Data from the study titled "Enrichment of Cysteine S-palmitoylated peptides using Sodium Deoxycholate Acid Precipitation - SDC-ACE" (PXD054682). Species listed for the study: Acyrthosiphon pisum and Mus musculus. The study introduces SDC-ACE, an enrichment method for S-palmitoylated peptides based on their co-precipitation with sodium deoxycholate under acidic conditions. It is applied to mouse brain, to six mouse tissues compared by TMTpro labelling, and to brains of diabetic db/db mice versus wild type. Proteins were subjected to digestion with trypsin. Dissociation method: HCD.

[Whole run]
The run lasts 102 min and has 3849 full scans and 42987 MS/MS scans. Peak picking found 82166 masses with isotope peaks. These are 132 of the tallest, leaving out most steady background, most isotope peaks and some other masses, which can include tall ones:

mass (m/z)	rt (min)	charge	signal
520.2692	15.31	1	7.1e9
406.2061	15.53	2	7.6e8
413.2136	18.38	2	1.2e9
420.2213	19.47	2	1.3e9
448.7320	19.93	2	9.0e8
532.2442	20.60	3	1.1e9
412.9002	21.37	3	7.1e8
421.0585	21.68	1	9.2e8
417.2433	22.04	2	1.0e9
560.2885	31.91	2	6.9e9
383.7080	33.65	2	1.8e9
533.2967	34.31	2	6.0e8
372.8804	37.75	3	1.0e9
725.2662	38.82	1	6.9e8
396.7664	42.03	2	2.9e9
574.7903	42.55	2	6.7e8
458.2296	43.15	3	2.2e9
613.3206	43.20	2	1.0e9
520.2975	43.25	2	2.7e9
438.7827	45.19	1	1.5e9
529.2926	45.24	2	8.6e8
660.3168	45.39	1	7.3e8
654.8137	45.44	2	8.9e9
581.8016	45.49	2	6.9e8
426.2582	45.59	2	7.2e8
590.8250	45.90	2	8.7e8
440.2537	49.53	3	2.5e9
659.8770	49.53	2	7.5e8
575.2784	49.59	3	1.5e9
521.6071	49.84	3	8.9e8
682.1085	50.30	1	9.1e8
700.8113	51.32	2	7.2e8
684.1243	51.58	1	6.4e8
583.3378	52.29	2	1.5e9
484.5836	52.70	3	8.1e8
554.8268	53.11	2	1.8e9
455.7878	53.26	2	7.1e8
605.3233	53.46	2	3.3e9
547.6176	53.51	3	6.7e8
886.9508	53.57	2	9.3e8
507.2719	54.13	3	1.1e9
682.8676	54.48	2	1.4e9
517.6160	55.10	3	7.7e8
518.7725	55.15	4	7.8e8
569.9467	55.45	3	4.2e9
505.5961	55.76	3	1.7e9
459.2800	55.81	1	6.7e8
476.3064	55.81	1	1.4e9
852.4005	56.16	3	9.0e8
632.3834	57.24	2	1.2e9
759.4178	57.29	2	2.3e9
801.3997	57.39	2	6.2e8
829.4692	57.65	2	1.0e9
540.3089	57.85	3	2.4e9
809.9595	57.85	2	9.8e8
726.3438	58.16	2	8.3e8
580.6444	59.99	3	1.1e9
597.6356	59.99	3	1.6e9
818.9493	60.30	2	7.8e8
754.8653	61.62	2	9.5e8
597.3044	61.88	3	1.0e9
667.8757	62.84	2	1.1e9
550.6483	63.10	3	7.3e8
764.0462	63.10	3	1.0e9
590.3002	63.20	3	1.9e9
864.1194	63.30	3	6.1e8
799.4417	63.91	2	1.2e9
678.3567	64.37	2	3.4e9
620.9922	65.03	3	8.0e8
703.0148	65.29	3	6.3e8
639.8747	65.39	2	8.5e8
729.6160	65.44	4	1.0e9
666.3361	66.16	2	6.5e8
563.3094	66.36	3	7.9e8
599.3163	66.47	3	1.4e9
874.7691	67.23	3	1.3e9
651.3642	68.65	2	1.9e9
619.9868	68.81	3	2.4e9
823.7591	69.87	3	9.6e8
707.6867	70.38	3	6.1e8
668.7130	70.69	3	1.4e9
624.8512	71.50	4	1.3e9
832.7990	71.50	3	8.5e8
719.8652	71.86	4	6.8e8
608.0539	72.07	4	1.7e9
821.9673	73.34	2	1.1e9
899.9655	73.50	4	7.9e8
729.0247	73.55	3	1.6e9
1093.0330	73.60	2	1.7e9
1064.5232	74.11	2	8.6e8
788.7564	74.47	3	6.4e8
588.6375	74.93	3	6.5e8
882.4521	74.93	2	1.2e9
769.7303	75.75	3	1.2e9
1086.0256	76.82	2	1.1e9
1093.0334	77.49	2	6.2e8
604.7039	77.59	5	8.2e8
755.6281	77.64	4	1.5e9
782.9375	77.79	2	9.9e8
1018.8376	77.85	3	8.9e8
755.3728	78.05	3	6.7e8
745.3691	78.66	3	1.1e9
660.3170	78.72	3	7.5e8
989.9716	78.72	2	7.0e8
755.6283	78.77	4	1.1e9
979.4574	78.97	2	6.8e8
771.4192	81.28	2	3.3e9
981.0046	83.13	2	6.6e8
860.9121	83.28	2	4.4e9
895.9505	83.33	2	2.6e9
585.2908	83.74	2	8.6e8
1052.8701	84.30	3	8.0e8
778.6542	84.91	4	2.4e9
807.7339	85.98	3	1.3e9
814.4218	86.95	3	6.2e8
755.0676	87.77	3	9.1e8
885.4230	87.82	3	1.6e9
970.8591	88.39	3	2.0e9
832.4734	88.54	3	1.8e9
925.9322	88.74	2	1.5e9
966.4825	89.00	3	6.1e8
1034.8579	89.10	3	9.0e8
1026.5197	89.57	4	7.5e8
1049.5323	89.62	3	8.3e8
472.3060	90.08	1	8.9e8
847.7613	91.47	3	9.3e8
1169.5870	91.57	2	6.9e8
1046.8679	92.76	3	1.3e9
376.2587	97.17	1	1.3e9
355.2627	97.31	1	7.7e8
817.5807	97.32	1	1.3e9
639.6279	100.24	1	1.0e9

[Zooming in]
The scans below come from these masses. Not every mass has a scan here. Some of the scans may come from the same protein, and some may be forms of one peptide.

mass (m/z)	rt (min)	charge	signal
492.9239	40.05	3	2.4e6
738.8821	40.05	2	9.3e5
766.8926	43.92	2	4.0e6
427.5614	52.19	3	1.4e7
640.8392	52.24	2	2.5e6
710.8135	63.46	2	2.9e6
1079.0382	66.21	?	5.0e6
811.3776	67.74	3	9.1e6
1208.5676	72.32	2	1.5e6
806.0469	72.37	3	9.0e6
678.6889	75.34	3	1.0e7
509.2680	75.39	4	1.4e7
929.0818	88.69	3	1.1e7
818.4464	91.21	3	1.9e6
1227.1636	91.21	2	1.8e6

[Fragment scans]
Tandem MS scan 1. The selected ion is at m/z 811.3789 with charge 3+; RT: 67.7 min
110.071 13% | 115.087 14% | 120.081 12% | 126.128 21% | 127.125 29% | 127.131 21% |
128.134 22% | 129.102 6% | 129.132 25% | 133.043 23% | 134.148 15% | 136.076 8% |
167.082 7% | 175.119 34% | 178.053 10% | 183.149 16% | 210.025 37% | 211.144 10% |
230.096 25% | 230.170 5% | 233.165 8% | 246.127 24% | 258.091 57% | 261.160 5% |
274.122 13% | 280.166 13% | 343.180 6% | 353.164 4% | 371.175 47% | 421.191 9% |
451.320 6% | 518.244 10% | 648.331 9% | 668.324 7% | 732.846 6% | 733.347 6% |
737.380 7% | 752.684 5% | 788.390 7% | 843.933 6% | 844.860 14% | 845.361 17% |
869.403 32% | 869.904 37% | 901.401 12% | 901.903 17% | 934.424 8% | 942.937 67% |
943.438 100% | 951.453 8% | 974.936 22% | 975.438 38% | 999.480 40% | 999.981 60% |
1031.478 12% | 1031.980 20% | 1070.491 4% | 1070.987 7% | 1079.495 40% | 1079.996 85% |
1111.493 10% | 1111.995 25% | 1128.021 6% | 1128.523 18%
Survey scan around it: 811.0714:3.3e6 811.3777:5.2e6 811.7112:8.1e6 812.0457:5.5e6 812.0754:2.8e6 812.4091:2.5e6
Peptide: LPC(+57.02)IFIC(+57.02)ENNRYGM(+15.99)GTSVER
ID confidence: 90%
Competing matches: n/a
From: Pyruvate dehydrogenase E1 component subunit alpha, somatic form, mitochondrial (Pdha1, P35486)
Fragment annotation:
110.071 13% [none] | 115.087 14% [none] | 120.081 12% [Imm-F] | 126.128 21% [none] | 127.125 29% [none] | 127.131 21% [none] |
128.134 22% [none] | 129.102 6% [none] | 129.132 25% [none] | 133.043 23% [Imm-C(cam)] | 134.148 15% [none] | 136.076 8% [Imm-Y] |
167.082 7% [none] | 175.119 34% [y_1] | 178.053 10% [none] | 183.149 16% [a_2] | 210.025 37% [none] | 211.144 10% [b_2] |
230.096 25% [none] | 230.170 5% [none] | 233.165 8% [none] | 246.127 24% [none] | 258.091 57% [none] | 261.160 5% [none] |
274.122 13% [none] | 280.166 13% [none] | 343.180 6% [a_3] | 353.164 4% [b_3-H2O] | 371.175 47% [b_3] | 421.191 9% [none] |
451.320 6% [none] | 518.244 10% [none] | 648.331 9% [y_6] | 668.324 7% [none] | 732.846 6% [none] | 733.347 6% [none] |
737.380 7% [none] | 752.684 5% [none] | 788.390 7% [y_8-CH4SO] | 843.933 6% [none] | 844.860 14% [y_14++] | 845.361 17% [y_14++ isotope] |
869.403 32% [y_15-CH4SO++] | 869.904 37% [y_15-CH4SO++ isotope] | 901.401 12% [y_15++] | 901.903 17% [y_15++ isotope] | 934.424 8% [none] | 942.937 67% [y_16-CH4SO++] |
943.438 100% [y_16-CH4SO++ isotope] | 951.453 8% [y_9-CH4SO] | 974.936 22% [y_16++] | 975.438 38% [y_16++ isotope] | 999.480 40% [y_17-CH4SO++] | 999.981 60% [y_17-CH4SO++ isotope] |
1031.478 12% [y_17++] | 1031.980 20% [y_17++ isotope] | 1070.491 4% [none] | 1070.987 7% [none] | 1079.495 40% [y_18-CH4SO++] | 1079.996 85% [y_18-CH4SO++ isotope] |
1111.493 10% [y_18++] | 1111.995 25% [y_18++ isotope] | 1128.021 6% [none] | 1128.523 18% [none]

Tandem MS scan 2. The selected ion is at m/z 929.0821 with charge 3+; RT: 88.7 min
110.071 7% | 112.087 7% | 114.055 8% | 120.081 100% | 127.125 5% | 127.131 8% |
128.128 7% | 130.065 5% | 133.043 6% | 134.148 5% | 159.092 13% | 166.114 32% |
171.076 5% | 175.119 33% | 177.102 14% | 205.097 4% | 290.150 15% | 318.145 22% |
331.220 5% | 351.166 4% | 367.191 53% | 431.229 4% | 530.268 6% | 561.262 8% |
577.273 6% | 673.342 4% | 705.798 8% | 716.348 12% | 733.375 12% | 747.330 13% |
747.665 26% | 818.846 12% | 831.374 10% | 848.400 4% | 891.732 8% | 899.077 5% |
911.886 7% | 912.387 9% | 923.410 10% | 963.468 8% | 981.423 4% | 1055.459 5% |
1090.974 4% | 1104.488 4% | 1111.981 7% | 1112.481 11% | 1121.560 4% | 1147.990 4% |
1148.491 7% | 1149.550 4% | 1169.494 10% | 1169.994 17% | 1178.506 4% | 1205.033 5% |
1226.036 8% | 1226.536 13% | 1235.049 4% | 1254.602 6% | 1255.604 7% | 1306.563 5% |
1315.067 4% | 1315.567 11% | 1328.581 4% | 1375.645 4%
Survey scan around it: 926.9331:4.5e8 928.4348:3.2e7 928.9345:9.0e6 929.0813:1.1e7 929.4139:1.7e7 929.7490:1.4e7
Peptide: (+42.01)-AGFLDNFRWPEC(+57.02)EC(+57.02)IDWSERR
ID confidence: 99%
Competing matches: n/a
From: Transmembrane protein 50B (Tmem50b, Q9D1X9)
Fragment annotation:
110.071 7% [none] | 112.087 7% [Imm-R-NH3] | 114.055 8% [b_1] | 120.081 100% [Imm-F] | 127.125 5% [none] | 127.131 8% [none] |
128.128 7% [none] | 130.065 5% [none] | 133.043 6% [Imm-C(cam)] | 134.148 5% [none] | 159.092 13% [Imm-W] | 166.114 32% [y_2++] |
171.076 5% [b_2] | 175.119 33% [y_1] | 177.102 14% [int. GF-CO] | 205.097 4% [int. GF] | 290.150 15% [a_3] | 318.145 22% [b_3] |
331.220 5% [y_2] | 351.166 4% [none] | 367.191 53% [y_5++] | 431.229 4% [b_4] | 530.268 6% [y_4-NH3] | 561.262 8% [y_8++] |
577.273 6% [none] | 673.342 4% [none] | 705.798 8% [y_10++] | 716.348 12% [y_5-NH3] | 733.375 12% [y_5] | 747.330 13% [none] |
747.665 26% [none] | 818.846 12% [y_12++] | 831.374 10% [y_6-NH3] | 848.400 4% [y_6] | 891.732 8% [none] | 899.077 5% [none] |
911.886 7% [y_13++] | 912.387 9% [y_13++ isotope] | 923.410 10% [precursor-NH3+++] | 963.468 8% [b_8] | 981.423 4% [y_14-NH3++] | 1055.459 5% [none] |
1090.974 4% [none] | 1104.488 4% [y_8-NH3] | 1111.981 7% [y_16-NH3++] | 1112.481 11% [y_16-NH3++ isotope] | 1121.560 4% [a_9] | 1147.990 4% [none] |
1148.491 7% [none] | 1149.550 4% [b_9] | 1169.494 10% [y_17-NH3++] | 1169.994 17% [y_17-NH3++ isotope] | 1178.506 4% [none] | 1205.033 5% [none] |
1226.036 8% [y_18-NH3++] | 1226.536 13% [y_18-NH3++ isotope] | 1235.049 4% [none] | 1254.602 6% [none] | 1255.604 7% [none] | 1306.563 5% [none] |
1315.067 4% [none] | 1315.567 11% [none] | 1328.581 4% [none] | 1375.645 4% [b_11]

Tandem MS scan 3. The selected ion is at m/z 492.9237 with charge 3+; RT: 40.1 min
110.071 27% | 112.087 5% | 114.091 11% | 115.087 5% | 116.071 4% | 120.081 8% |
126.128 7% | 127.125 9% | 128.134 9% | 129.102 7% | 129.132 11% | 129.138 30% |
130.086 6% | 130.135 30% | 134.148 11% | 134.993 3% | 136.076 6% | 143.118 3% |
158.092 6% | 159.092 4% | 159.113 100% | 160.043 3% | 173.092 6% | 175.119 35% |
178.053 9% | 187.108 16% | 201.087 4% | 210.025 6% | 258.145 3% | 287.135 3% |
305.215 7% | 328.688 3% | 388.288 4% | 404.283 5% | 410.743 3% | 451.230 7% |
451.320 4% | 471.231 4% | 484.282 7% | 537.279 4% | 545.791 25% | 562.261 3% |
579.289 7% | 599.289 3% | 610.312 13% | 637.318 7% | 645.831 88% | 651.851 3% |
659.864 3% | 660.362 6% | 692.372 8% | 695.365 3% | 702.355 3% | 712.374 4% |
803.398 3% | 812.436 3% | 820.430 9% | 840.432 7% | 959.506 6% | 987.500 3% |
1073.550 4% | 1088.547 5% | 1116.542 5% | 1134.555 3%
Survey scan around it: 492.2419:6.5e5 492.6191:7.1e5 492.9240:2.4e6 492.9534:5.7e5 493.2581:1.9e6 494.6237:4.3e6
Peptide: SVAENRQLQFER
ID confidence: 99%
Competing matches: n/a
From: UbiE1 (Tmt1a, Q1XG79)
Fragment annotation:
110.071 27% [none] | 112.087 5% [Imm-R-NH3] | 114.091 11% [none] | 115.087 5% [none] | 116.071 4% [none] | 120.081 8% [Imm-F] |
126.128 7% [none] | 127.125 9% [none] | 128.134 9% [none] | 129.102 7% [none] | 129.132 11% [none] | 129.138 30% [none] |
130.086 6% [none] | 130.135 30% [none] | 134.148 11% [none] | 134.993 3% [none] | 136.076 6% [none] | 143.118 3% [none] |
158.092 6% [y_1-NH3] | 159.092 4% [none] | 159.113 100% [a_2] | 160.043 3% [none] | 173.092 6% [int. AE-CO] | 175.119 35% [y_1] |
178.053 9% [none] | 187.108 16% [b_2] | 201.087 4% [int. AE] | 210.025 6% [none] | 258.145 3% [b_3] | 287.135 3% [y_2-NH3] |
305.215 7% [none] | 328.688 3% [none] | 388.288 4% [none] | 404.283 5% [none] | 410.743 3% [none] | 451.230 7% [y_3] |
451.320 4% [none] | 471.231 4% [int. AENR] | 484.282 7% [none] | 537.279 4% [y_8-NH3++] | 545.791 25% [y_8++] | 562.261 3% [y_4-NH3] |
579.289 7% [y_4] | 599.289 3% [none] | 610.312 13% [y_9++] | 637.318 7% [y_10-NH3++] | 645.831 88% [y_10++] | 651.851 3% [none] |
659.864 3% [none] | 660.362 6% [none] | 692.372 8% [y_5] | 695.365 3% [y_11++] | 702.355 3% [none] | 712.374 4% [none] |
803.398 3% [y_6-NH3] | 812.436 3% [none] | 820.430 9% [y_6] | 840.432 7% [none] | 959.506 6% [y_7-NH3] | 987.500 3% [none] |
1073.550 4% [y_8-NH3] | 1088.547 5% [none] | 1116.542 5% [none] | 1134.555 3% [none]

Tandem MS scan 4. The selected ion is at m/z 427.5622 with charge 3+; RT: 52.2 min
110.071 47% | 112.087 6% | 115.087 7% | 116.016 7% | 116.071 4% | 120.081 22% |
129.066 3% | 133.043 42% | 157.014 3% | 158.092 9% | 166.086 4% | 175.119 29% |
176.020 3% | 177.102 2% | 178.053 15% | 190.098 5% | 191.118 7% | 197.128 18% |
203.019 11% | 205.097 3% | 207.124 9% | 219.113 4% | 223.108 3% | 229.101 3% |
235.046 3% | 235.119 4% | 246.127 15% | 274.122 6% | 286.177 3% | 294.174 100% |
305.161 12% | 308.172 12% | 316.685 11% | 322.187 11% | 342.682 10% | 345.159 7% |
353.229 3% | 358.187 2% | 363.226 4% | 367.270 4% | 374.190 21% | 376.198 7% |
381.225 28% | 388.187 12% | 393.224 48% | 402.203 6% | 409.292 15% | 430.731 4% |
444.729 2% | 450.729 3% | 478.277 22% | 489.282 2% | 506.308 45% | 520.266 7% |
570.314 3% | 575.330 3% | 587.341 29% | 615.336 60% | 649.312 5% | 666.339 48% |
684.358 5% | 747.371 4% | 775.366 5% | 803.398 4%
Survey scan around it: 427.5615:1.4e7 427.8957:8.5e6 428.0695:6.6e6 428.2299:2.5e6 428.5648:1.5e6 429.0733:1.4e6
Peptide: (-17.03)-QIRPHC(+57.02)LAFR
ID confidence: 99%
Competing matches: n/a
From: Ubiquitin-protein ligase E3C (Ube3c, Q80U95)
Fragment annotation:
110.071 47% [Imm-H] | 112.087 6% [Imm-R-NH3] | 115.087 7% [none] | 116.016 7% [none] | 116.071 4% [none] | 120.081 22% [Imm-F] |
129.066 3% [none] | 133.043 42% [Imm-C(cam)] | 157.014 3% [none] | 158.092 9% [y_1-NH3] | 166.086 4% [none] | 175.119 29% [y_1] |
176.020 3% [none] | 177.102 2% [none] | 178.053 15% [none] | 190.098 5% [none] | 191.118 7% [b_3++] | 197.128 18% [a_2] |
203.019 11% [none] | 205.097 3% [none] | 207.124 9% [int. PH-CO] | 219.113 4% [int. AF] | 223.108 3% [none] | 229.101 3% [none] |
235.046 3% [none] | 235.119 4% [int. PH] | 246.127 15% [int. C(+57.02)L-CO] | 274.122 6% [int. C(+57.02)L] | 286.177 3% [none] | 294.174 100% [none] |
305.161 12% [y_2-NH3] | 308.172 12% [b_5++] | 316.685 11% [none] | 322.187 11% [y_2] | 342.682 10% [none] | 345.159 7% [int. C(+57.02)LA] |
353.229 3% [a_3] | 358.187 2% [none] | 363.226 4% [none] | 367.270 4% [none] | 374.190 21% [none] | 376.198 7% [y_3-NH3] |
381.225 28% [b_3] | 388.187 12% [b_6++] | 393.224 48% [y_3] | 402.203 6% [y_6++] | 409.292 15% [none] | 430.731 4% [none] |
444.729 2% [b_7++] | 450.729 3% [y_7++] | 478.277 22% [b_4] | 489.282 2% [y_4-NH3] | 506.308 45% [y_4] | 520.266 7% [y_8-NH3++] |
570.314 3% [none] | 575.330 3% [none] | 587.341 29% [a_5] | 615.336 60% [b_5] | 649.312 5% [y_5-NH3] | 666.339 48% [y_5] |
684.358 5% [none] | 747.371 4% [a_6] | 775.366 5% [b_6] | 803.398 4% [y_6]

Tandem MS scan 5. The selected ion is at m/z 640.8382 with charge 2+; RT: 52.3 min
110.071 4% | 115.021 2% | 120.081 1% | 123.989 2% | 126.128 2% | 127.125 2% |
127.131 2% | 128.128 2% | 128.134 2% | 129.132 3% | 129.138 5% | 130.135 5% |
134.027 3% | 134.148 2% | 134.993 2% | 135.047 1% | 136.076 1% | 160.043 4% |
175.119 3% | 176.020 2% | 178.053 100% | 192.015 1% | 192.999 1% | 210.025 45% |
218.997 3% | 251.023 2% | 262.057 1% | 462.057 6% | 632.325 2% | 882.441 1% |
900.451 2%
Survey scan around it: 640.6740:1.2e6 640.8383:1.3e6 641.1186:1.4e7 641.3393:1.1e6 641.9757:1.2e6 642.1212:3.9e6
Peptide: (-17.03)-QIRPHC(+57.02)LAFR
ID confidence: 60%
Competing matches: other [40%]
From: Ubiquitin-protein ligase E3C (Ube3c, Q80U95), if the peptide is right
Fragment annotation:
110.071 4% [Imm-H] | 115.021 2% [none] | 120.081 1% [Imm-F] | 123.989 2% [none] | 126.128 2% [none] | 127.125 2% [none] |
127.131 2% [none] | 128.128 2% [none] | 128.134 2% [none] | 129.132 3% [none] | 129.138 5% [none] | 130.135 5% [none] |
134.027 3% [none] | 134.148 2% [none] | 134.993 2% [none] | 135.047 1% [none] | 136.076 1% [none] | 160.043 4% [none] |
175.119 3% [y_1] | 176.020 2% [none] | 178.053 100% [none] | 192.015 1% [none] | 192.999 1% [none] | 210.025 45% [none] |
218.997 3% [none] | 251.023 2% [none] | 262.057 1% [none] | 462.057 6% [none] | 632.325 2% [precursor-NH3++] | 882.441 1% [none] |
900.451 2% [y_7]

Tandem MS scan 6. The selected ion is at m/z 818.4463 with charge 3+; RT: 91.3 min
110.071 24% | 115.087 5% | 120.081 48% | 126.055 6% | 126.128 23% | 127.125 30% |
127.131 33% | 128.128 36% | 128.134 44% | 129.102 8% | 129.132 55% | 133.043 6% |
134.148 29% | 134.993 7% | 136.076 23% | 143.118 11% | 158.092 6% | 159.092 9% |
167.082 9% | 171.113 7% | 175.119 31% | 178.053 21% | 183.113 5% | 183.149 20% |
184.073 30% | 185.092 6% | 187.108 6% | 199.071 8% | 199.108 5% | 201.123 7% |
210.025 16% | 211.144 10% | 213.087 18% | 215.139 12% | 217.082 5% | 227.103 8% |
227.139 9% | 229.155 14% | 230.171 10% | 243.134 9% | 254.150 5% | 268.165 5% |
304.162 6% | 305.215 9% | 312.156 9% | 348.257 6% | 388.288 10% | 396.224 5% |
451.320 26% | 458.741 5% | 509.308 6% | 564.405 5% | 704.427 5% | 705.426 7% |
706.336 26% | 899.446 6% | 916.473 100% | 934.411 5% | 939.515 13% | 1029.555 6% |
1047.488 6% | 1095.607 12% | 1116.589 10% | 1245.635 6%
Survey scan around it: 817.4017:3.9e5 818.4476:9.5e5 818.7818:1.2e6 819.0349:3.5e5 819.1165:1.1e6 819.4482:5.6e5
Peptide: IGPLQSTLEVGLESLPLSVSEER
ID confidence: 99%
Competing matches: n/a
From: Ubiquitin-protein ligase E3C (Ube3c, Q80U95)
Fragment annotation:
110.071 24% [none] | 115.087 5% [none] | 120.081 48% [none] | 126.055 6% [none] | 126.128 23% [none] | 127.125 30% [none] |
127.131 33% [none] | 128.128 36% [none] | 128.134 44% [none] | 129.102 8% [none] | 129.132 55% [none] | 133.043 6% [none] |
134.148 29% [none] | 134.993 7% [none] | 136.076 23% [none] | 143.118 11% [a_2] | 158.092 6% [y_1-NH3] | 159.092 9% [none] |
167.082 9% [none] | 171.113 7% [b_2] | 175.119 31% [y_1] | 178.053 21% [none] | 183.113 5% [none] | 183.149 20% [none] |
184.073 30% [none] | 185.092 6% [none] | 187.108 6% [none] | 199.071 8% [none] | 199.108 5% [none] | 201.123 7% [none] |
210.025 16% [none] | 211.144 10% [none] | 213.087 18% [none] | 215.139 12% [none] | 217.082 5% [none] | 227.103 8% [none] |
227.139 9% [none] | 229.155 14% [none] | 230.171 10% [none] | 243.134 9% [none] | 254.150 5% [none] | 268.165 5% [b_3] |
304.162 6% [y_2] | 305.215 9% [none] | 312.156 9% [none] | 348.257 6% [none] | 388.288 10% [none] | 396.224 5% [int. GPLQ] |
451.320 26% [none] | 458.741 5% [y_8++] | 509.308 6% [b_5] | 564.405 5% [none] | 704.427 5% [none] | 705.426 7% [none] |
706.336 26% [y_6] | 899.446 6% [y_8-NH3] | 916.473 100% [y_8] | 934.411 5% [none] | 939.515 13% [b_9] | 1029.555 6% [y_9] |
1047.488 6% [none] | 1095.607 12% [b_11] | 1116.589 10% [y_10] | 1245.635 6% [y_11]

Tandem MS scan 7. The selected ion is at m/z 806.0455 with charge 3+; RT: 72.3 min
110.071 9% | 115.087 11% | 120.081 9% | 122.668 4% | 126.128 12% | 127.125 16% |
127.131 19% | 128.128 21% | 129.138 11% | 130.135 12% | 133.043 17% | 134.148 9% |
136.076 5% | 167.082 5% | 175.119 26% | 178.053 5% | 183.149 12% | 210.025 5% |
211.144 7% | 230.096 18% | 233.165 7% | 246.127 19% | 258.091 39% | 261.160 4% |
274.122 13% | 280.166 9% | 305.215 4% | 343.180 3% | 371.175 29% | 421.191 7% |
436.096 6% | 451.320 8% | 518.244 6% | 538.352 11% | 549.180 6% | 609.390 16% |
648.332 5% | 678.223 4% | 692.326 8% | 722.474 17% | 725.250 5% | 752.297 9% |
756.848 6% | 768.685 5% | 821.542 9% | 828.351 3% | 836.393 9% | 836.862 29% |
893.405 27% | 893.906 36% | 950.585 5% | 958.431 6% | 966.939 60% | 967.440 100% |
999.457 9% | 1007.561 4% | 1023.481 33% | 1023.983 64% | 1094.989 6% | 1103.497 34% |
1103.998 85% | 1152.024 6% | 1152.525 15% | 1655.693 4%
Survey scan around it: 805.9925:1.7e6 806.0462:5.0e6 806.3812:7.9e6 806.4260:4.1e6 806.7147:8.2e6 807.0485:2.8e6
Against scan 1, the neutral mass is about 16.00 Da lighter. Shared peaks include scan 1's b_2, b_3, y_1 and y_6. Moved by the same mass, divided by the ion's charge: scan 1's y_14++ to 836.862, y_15++ to 893.405, y_16++ to 966.939, y_17++ to 1023.481, y_18++ to 1103.497.
Peptide: LPC(+57.02)IFIC(+57.02)ENNRYGMGTSVER
ID confidence: 99%
Competing matches: n/a
From: Pyruvate dehydrogenase E1 component subunit alpha, somatic form, mitochondrial (Pdha1, P35486)
Fragment annotation:
110.071 9% [none] | 115.087 11% [none] | 120.081 9% [Imm-F] | 122.668 4% [none] | 126.128 12% [none] | 127.125 16% [none] |
127.131 19% [none] | 128.128 21% [none] | 129.138 11% [none] | 130.135 12% [none] | 133.043 17% [Imm-C(cam)] | 134.148 9% [none] |
136.076 5% [Imm-Y] | 167.082 5% [none] | 175.119 26% [y_1] | 178.053 5% [none] | 183.149 12% [a_2] | 210.025 5% [none] |
211.144 7% [b_2] | 230.096 18% [none] | 233.165 7% [none] | 246.127 19% [none] | 258.091 39% [none] | 261.160 4% [none] |
274.122 13% [none] | 280.166 9% [none] | 305.215 4% [none] | 343.180 3% [a_3] | 371.175 29% [b_3] | 421.191 7% [int. C(+57.02)IF] |
436.096 6% [none] | 451.320 8% [none] | 518.244 6% [int. PC(+57.02)IF] | 538.352 11% [none] | 549.180 6% [none] | 609.390 16% [none] |
648.332 5% [y_6] | 678.223 4% [none] | 692.326 8% [y_12++] | 722.474 17% [none] | 725.250 5% [none] | 752.297 9% [none] |
756.848 6% [y_13++] | 768.685 5% [none] | 821.542 9% [none] | 828.351 3% [y_14-NH3++] | 836.393 9% [y_8] | 836.862 29% [y_14++] |
893.405 27% [y_15++] | 893.906 36% [y_15++ isotope] | 950.585 5% [none] | 958.431 6% [y_16-NH3++] | 966.939 60% [y_16++] | 967.440 100% [y_16++ isotope] |
999.457 9% [y_9] | 1007.561 4% [none] | 1023.481 33% [y_17++] | 1023.983 64% [y_17++ isotope] | 1094.989 6% [y_18-NH3++] | 1103.497 34% [y_18++] |
1103.998 85% [y_18++ isotope] | 1152.024 6% [y_19++] | 1152.525 15% [y_19++ isotope] | 1655.693 4% [y_14-NH3]

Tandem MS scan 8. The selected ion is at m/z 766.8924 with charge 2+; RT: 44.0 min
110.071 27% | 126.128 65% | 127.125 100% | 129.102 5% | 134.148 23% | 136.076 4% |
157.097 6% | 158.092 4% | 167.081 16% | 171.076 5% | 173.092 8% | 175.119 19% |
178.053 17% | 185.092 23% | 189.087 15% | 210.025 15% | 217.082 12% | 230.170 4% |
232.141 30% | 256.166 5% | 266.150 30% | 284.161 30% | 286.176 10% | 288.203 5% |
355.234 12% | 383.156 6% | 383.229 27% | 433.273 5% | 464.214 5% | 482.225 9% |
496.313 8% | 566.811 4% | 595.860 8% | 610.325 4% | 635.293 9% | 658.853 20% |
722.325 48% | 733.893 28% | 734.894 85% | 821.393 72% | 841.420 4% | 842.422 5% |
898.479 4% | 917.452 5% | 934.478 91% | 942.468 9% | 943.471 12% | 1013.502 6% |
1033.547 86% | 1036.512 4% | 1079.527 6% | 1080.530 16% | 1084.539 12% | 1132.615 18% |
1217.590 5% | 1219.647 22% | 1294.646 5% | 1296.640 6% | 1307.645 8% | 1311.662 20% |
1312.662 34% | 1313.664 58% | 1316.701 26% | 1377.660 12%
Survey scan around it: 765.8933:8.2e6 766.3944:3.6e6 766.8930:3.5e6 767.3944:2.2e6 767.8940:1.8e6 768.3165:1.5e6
Peptide: SEPSVVIVSC(+57.02)KDGR
ID confidence: 99%
Competing matches: n/a
From: Striated muscle-specific serine/threonine-protein kinase (Speg, Q62407)
Fragment annotation:
110.071 27% [none] | 126.128 65% [none] | 127.125 100% [none] | 129.102 5% [none] | 134.148 23% [none] | 136.076 4% [none] |
157.097 6% [none] | 158.092 4% [y_1-NH3] | 167.081 16% [none] | 171.076 5% [none] | 173.092 8% [none] | 175.119 19% [y_1] |
178.053 17% [none] | 185.092 23% [none] | 189.087 15% [a_2] | 210.025 15% [none] | 217.082 12% [b_2] | 230.170 4% [none] |
232.141 30% [y_2] | 256.166 5% [none] | 266.150 30% [int. PSV-H2O] | 284.161 30% [int. PSV] | 286.176 10% [int. SVV] | 288.203 5% [none] |
355.234 12% [none] | 383.156 6% [b_4-H2O] | 383.229 27% [int. PSVV] | 433.273 5% [none] | 464.214 5% [none] | 482.225 9% [b_5-H2O] |
496.313 8% [int. PSVVI] | 566.811 4% [y_10++] | 595.860 8% [none] | 610.325 4% [y_11++] | 635.293 9% [y_5] | 658.853 20% [y_12++] |
722.325 48% [y_6] | 733.893 28% [none] | 734.894 85% [none] | 821.393 72% [y_7] | 841.420 4% [none] | 842.422 5% [none] |
898.479 4% [none] | 917.452 5% [y_8-NH3] | 934.478 91% [y_8] | 942.468 9% [none] | 943.471 12% [none] | 1013.502 6% [none] |
1033.547 86% [y_9] | 1036.512 4% [none] | 1079.527 6% [none] | 1080.530 16% [none] | 1084.539 12% [none] | 1132.615 18% [y_10] |
1217.590 5% [none] | 1219.647 22% [y_11] | 1294.646 5% [none] | 1296.640 6% [none] | 1307.645 8% [none] | 1311.662 20% [none] |
1312.662 34% [none] | 1313.664 58% [none] | 1316.701 26% [y_12] | 1377.660 12% [none]

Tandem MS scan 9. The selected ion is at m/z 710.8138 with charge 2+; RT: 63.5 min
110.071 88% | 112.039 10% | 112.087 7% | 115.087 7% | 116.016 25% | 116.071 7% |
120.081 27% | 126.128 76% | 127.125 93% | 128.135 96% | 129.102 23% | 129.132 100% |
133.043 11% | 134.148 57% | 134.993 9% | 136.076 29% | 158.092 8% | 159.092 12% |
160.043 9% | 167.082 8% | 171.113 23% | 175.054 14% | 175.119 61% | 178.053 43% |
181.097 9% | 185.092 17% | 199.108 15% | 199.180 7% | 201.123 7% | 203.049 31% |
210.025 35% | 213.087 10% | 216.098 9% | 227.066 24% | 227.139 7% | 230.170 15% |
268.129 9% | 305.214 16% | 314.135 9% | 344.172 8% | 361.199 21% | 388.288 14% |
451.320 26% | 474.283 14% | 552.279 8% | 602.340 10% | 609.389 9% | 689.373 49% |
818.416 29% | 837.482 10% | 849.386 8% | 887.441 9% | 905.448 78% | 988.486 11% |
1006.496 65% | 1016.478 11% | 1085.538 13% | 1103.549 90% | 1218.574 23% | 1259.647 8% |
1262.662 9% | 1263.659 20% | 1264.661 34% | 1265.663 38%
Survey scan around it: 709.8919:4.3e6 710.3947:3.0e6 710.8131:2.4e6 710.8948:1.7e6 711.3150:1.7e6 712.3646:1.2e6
Peptide: (+42.01)-C(+57.02)DPTSESQLWR
ID confidence: 99%
Competing matches: n/a
From: Glyoxalase domain-containing protein 5 (Glod5, Q9D8I3)
Fragment annotation:
110.071 88% [none] | 112.039 10% [none] | 112.087 7% [Imm-R-NH3] | 115.087 7% [none] | 116.016 25% [none] | 116.071 7% [none] |
120.081 27% [none] | 126.128 76% [none] | 127.125 93% [none] | 128.135 96% [none] | 129.102 23% [none] | 129.132 100% [none] |
133.043 11% [Imm-C(cam)] | 134.148 57% [none] | 134.993 9% [none] | 136.076 29% [none] | 158.092 8% [y_1-NH3] | 159.092 12% [Imm-W] |
160.043 9% [none] | 167.082 8% [none] | 171.113 23% [none] | 175.054 14% [a_1] | 175.119 61% [y_1] | 178.053 43% [none] |
181.097 9% [none] | 185.092 17% [none] | 199.108 15% [none] | 199.180 7% [none] | 201.123 7% [none] | 203.049 31% [b_1] |
210.025 35% [none] | 213.087 10% [none] | 216.098 9% [none] | 227.066 24% [none] | 227.139 7% [none] | 230.170 15% [none] |
268.129 9% [none] | 305.214 16% [none] | 314.135 9% [int. DPT] | 344.172 8% [y_2-NH3] | 361.199 21% [y_2] | 388.288 14% [none] |
451.320 26% [none] | 474.283 14% [y_3] | 552.279 8% [y_9++] | 602.340 10% [y_4] | 609.389 9% [none] | 689.373 49% [y_5] |
818.416 29% [y_6] | 837.482 10% [none] | 849.386 8% [none] | 887.441 9% [y_7-H2O] | 905.448 78% [y_7] | 988.486 11% [y_8-H2O] |
1006.496 65% [y_8] | 1016.478 11% [none] | 1085.538 13% [y_9-H2O] | 1103.549 90% [y_9] | 1218.574 23% [y_10] | 1259.647 8% [none] |
1262.662 9% [none] | 1263.659 20% [none] | 1264.661 34% [none] | 1265.663 38% [none]

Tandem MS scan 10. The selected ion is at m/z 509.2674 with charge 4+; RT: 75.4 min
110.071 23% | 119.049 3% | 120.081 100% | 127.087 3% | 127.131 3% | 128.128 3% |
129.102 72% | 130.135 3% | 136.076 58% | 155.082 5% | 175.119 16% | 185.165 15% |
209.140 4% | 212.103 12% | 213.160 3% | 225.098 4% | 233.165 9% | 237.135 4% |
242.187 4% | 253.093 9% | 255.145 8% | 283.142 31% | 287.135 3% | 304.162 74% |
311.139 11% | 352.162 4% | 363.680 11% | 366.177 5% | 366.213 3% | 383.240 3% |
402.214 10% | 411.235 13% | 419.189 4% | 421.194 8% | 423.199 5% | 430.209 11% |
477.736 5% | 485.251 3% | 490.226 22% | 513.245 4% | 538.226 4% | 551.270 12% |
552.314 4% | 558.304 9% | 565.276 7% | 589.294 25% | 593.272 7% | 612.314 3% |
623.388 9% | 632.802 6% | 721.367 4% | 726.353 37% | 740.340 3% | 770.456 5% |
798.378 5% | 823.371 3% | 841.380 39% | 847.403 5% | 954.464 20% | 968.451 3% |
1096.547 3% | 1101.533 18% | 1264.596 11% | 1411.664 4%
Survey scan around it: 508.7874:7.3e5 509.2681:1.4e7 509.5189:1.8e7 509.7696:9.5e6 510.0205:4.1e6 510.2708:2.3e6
Peptide: VLKPGGAFYFIDHVADER
ID confidence: 99%
Competing matches: n/a
From: a variant or close relative of UbiE1 (Tmt1a, Q1XG79)
Fragment annotation:
110.071 23% [Imm-H] | 119.049 3% [none] | 120.081 100% [Imm-F] | 127.087 3% [int. PG-CO] | 127.131 3% [none] | 128.128 3% [none] |
129.102 72% [none] | 130.135 3% [none] | 136.076 58% [Imm-Y] | 155.082 5% [int. PG] | 175.119 16% [y_1] | 185.165 15% [a_2] |
209.140 4% [int. HV-CO] | 212.103 12% [int. PGG] | 213.160 3% [b_2] | 225.098 4% [int. DH-CO] | 233.165 9% [none] | 237.135 4% [int. HV] |
242.187 4% [int. LK] | 253.093 9% [int. DH] | 255.145 8% [none] | 283.142 31% [int. PGGA] | 287.135 3% [y_2-NH3] | 304.162 74% [y_2] |
311.139 11% [int. FY] | 352.162 4% [int. DHV] | 363.680 11% [y_6++] | 366.177 5% [int. IDH] | 366.213 3% [none] | 383.240 3% [none] |
402.214 10% [none] | 411.235 13% [none] | 419.189 4% [y_3] | 421.194 8% [y_7++] | 423.199 5% [int. DHVA] | 430.209 11% [int. PGGAF] |
477.736 5% [y_8++] | 485.251 3% [none] | 490.226 22% [y_4] | 513.245 4% [int. FIDH] | 538.226 4% [none] | 551.270 12% [y_9++] |
552.314 4% [none] | 558.304 9% [none] | 565.276 7% [y_15+++] | 589.294 25% [y_5] | 593.272 7% [int. PGGAFY] | 612.314 3% [none] |
623.388 9% [b_7] | 632.802 6% [y_10++] | 721.367 4% [none] | 726.353 37% [y_6] | 740.340 3% [none] | 770.456 5% [b_8] |
798.378 5% [none] | 823.371 3% [y_7-H2O] | 841.380 39% [y_7] | 847.403 5% [y_15++] | 954.464 20% [y_8] | 968.451 3% [none] |
1096.547 3% [none] | 1101.533 18% [y_9] | 1264.596 11% [y_10] | 1411.664 4% [y_11]

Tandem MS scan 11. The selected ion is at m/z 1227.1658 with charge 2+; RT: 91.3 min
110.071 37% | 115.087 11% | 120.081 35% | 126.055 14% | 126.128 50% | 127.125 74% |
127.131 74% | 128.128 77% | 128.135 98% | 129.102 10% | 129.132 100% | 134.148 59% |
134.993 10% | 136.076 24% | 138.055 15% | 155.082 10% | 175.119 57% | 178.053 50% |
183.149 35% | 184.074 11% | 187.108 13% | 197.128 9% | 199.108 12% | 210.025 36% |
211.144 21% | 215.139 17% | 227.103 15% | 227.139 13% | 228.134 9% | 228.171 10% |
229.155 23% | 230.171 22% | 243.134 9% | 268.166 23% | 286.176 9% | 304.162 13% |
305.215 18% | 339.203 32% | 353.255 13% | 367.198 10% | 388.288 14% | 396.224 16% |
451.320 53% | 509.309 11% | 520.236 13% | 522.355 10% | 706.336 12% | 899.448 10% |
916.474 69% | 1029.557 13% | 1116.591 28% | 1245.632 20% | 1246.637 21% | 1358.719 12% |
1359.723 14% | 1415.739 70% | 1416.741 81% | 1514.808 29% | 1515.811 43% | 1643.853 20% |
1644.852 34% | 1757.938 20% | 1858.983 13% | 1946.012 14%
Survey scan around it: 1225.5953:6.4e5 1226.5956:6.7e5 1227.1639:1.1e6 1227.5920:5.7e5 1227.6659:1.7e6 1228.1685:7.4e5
Same neutral mass as scan 6, at another charge and at about the same time. The peaks in common include that scan's b_5, y_1, y_2, y_6, y_8, y_9, y_10 and y_11.
Peptide: IGPLQSTLEVGLESLPLSVSEER
ID confidence: 99%
Competing matches: n/a
From: Ubiquitin-protein ligase E3C (Ube3c, Q80U95)
Fragment annotation:
110.071 37% [none] | 115.087 11% [none] | 120.081 35% [none] | 126.055 14% [none] | 126.128 50% [none] | 127.125 74% [none] |
127.131 74% [none] | 128.128 77% [none] | 128.135 98% [none] | 129.102 10% [none] | 129.132 100% [none] | 134.148 59% [none] |
134.993 10% [none] | 136.076 24% [none] | 138.055 15% [none] | 155.082 10% [none] | 175.119 57% [y_1] | 178.053 50% [none] |
183.149 35% [none] | 184.074 11% [none] | 187.108 13% [none] | 197.128 9% [none] | 199.108 12% [none] | 210.025 36% [none] |
211.144 21% [none] | 215.139 17% [none] | 227.103 15% [none] | 227.139 13% [none] | 228.134 9% [none] | 228.171 10% [none] |
229.155 23% [none] | 230.171 22% [none] | 243.134 9% [none] | 268.166 23% [b_3] | 286.176 9% [none] | 304.162 13% [y_2] |
305.215 18% [none] | 339.203 32% [int. PLQ] | 353.255 13% [none] | 367.198 10% [none] | 388.288 14% [none] | 396.224 16% [int. GPLQ] |
451.320 53% [none] | 509.309 11% [b_5] | 520.236 13% [y_4] | 522.355 10% [none] | 706.336 12% [y_6] | 899.448 10% [y_8-NH3] |
916.474 69% [y_8] | 1029.557 13% [y_9] | 1116.591 28% [y_10] | 1245.632 20% [y_11] | 1246.637 21% [y_11 isotope] | 1358.719 12% [y_12] |
1359.723 14% [y_12 isotope] | 1415.739 70% [y_13] | 1416.741 81% [y_13 isotope] | 1514.808 29% [y_14] | 1515.811 43% [y_14 isotope] | 1643.853 20% [y_15] |
1644.852 34% [y_15 isotope] | 1757.938 20% [none] | 1858.983 13% [none] | 1946.012 14% [none]

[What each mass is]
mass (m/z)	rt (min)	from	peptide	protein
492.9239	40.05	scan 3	SVAENRQLQFER	Tmt1a
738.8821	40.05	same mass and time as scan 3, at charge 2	SVAENRQLQFER	Tmt1a
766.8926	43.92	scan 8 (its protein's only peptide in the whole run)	SEPSVVIVSC(+57.02)KDGR	Speg (rests on one peptide)
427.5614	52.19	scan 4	(-17.03)-QIRPHC(+57.02)LAFR	Ube3c
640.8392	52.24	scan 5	(-17.03)-QIRPHC(+57.02)LAFR (uncertain)	Ube3c, if the peptide is right
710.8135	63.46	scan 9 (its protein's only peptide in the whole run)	(+42.01)-C(+57.02)DPTSESQLWR	Glod5 (rests on one peptide)
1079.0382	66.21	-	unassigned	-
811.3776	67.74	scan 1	LPC(+57.02)IFIC(+57.02)ENNRYGM(+15.99)GTSVER	Pdha1
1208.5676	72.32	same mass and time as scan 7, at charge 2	LPC(+57.02)IFIC(+57.02)ENNRYGMGTSVER	Pdha1
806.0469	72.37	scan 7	LPC(+57.02)IFIC(+57.02)ENNRYGMGTSVER	Pdha1
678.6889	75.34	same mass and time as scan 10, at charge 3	VLKPGGAFYFIDHVADER	a variant or close relative of Tmt1a
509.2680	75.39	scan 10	VLKPGGAFYFIDHVADER	a variant or close relative of Tmt1a
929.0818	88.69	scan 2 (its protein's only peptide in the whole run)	(+42.01)-AGFLDNFRWPEC(+57.02)EC(+57.02)IDWSERR	Tmem50b (rests on one peptide)
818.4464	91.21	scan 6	IGPLQSTLEVGLESLPLSVSEER	Ube3c
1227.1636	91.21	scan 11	IGPLQSTLEVGLESLPLSVSEER	Ube3c

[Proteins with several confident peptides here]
- Scans 3 and 10: 2 peptides of UbiE1 (Tmt1a, Q1XG79) or of its close relatives.
- Scans 4, 6 and 11: 2 peptides of Ubiquitin-protein ligase E3C (Ube3c, Q80U95). These scans cover residues 659-681 and 931-940 of its 1083 residues. Scan 5 may belong here too.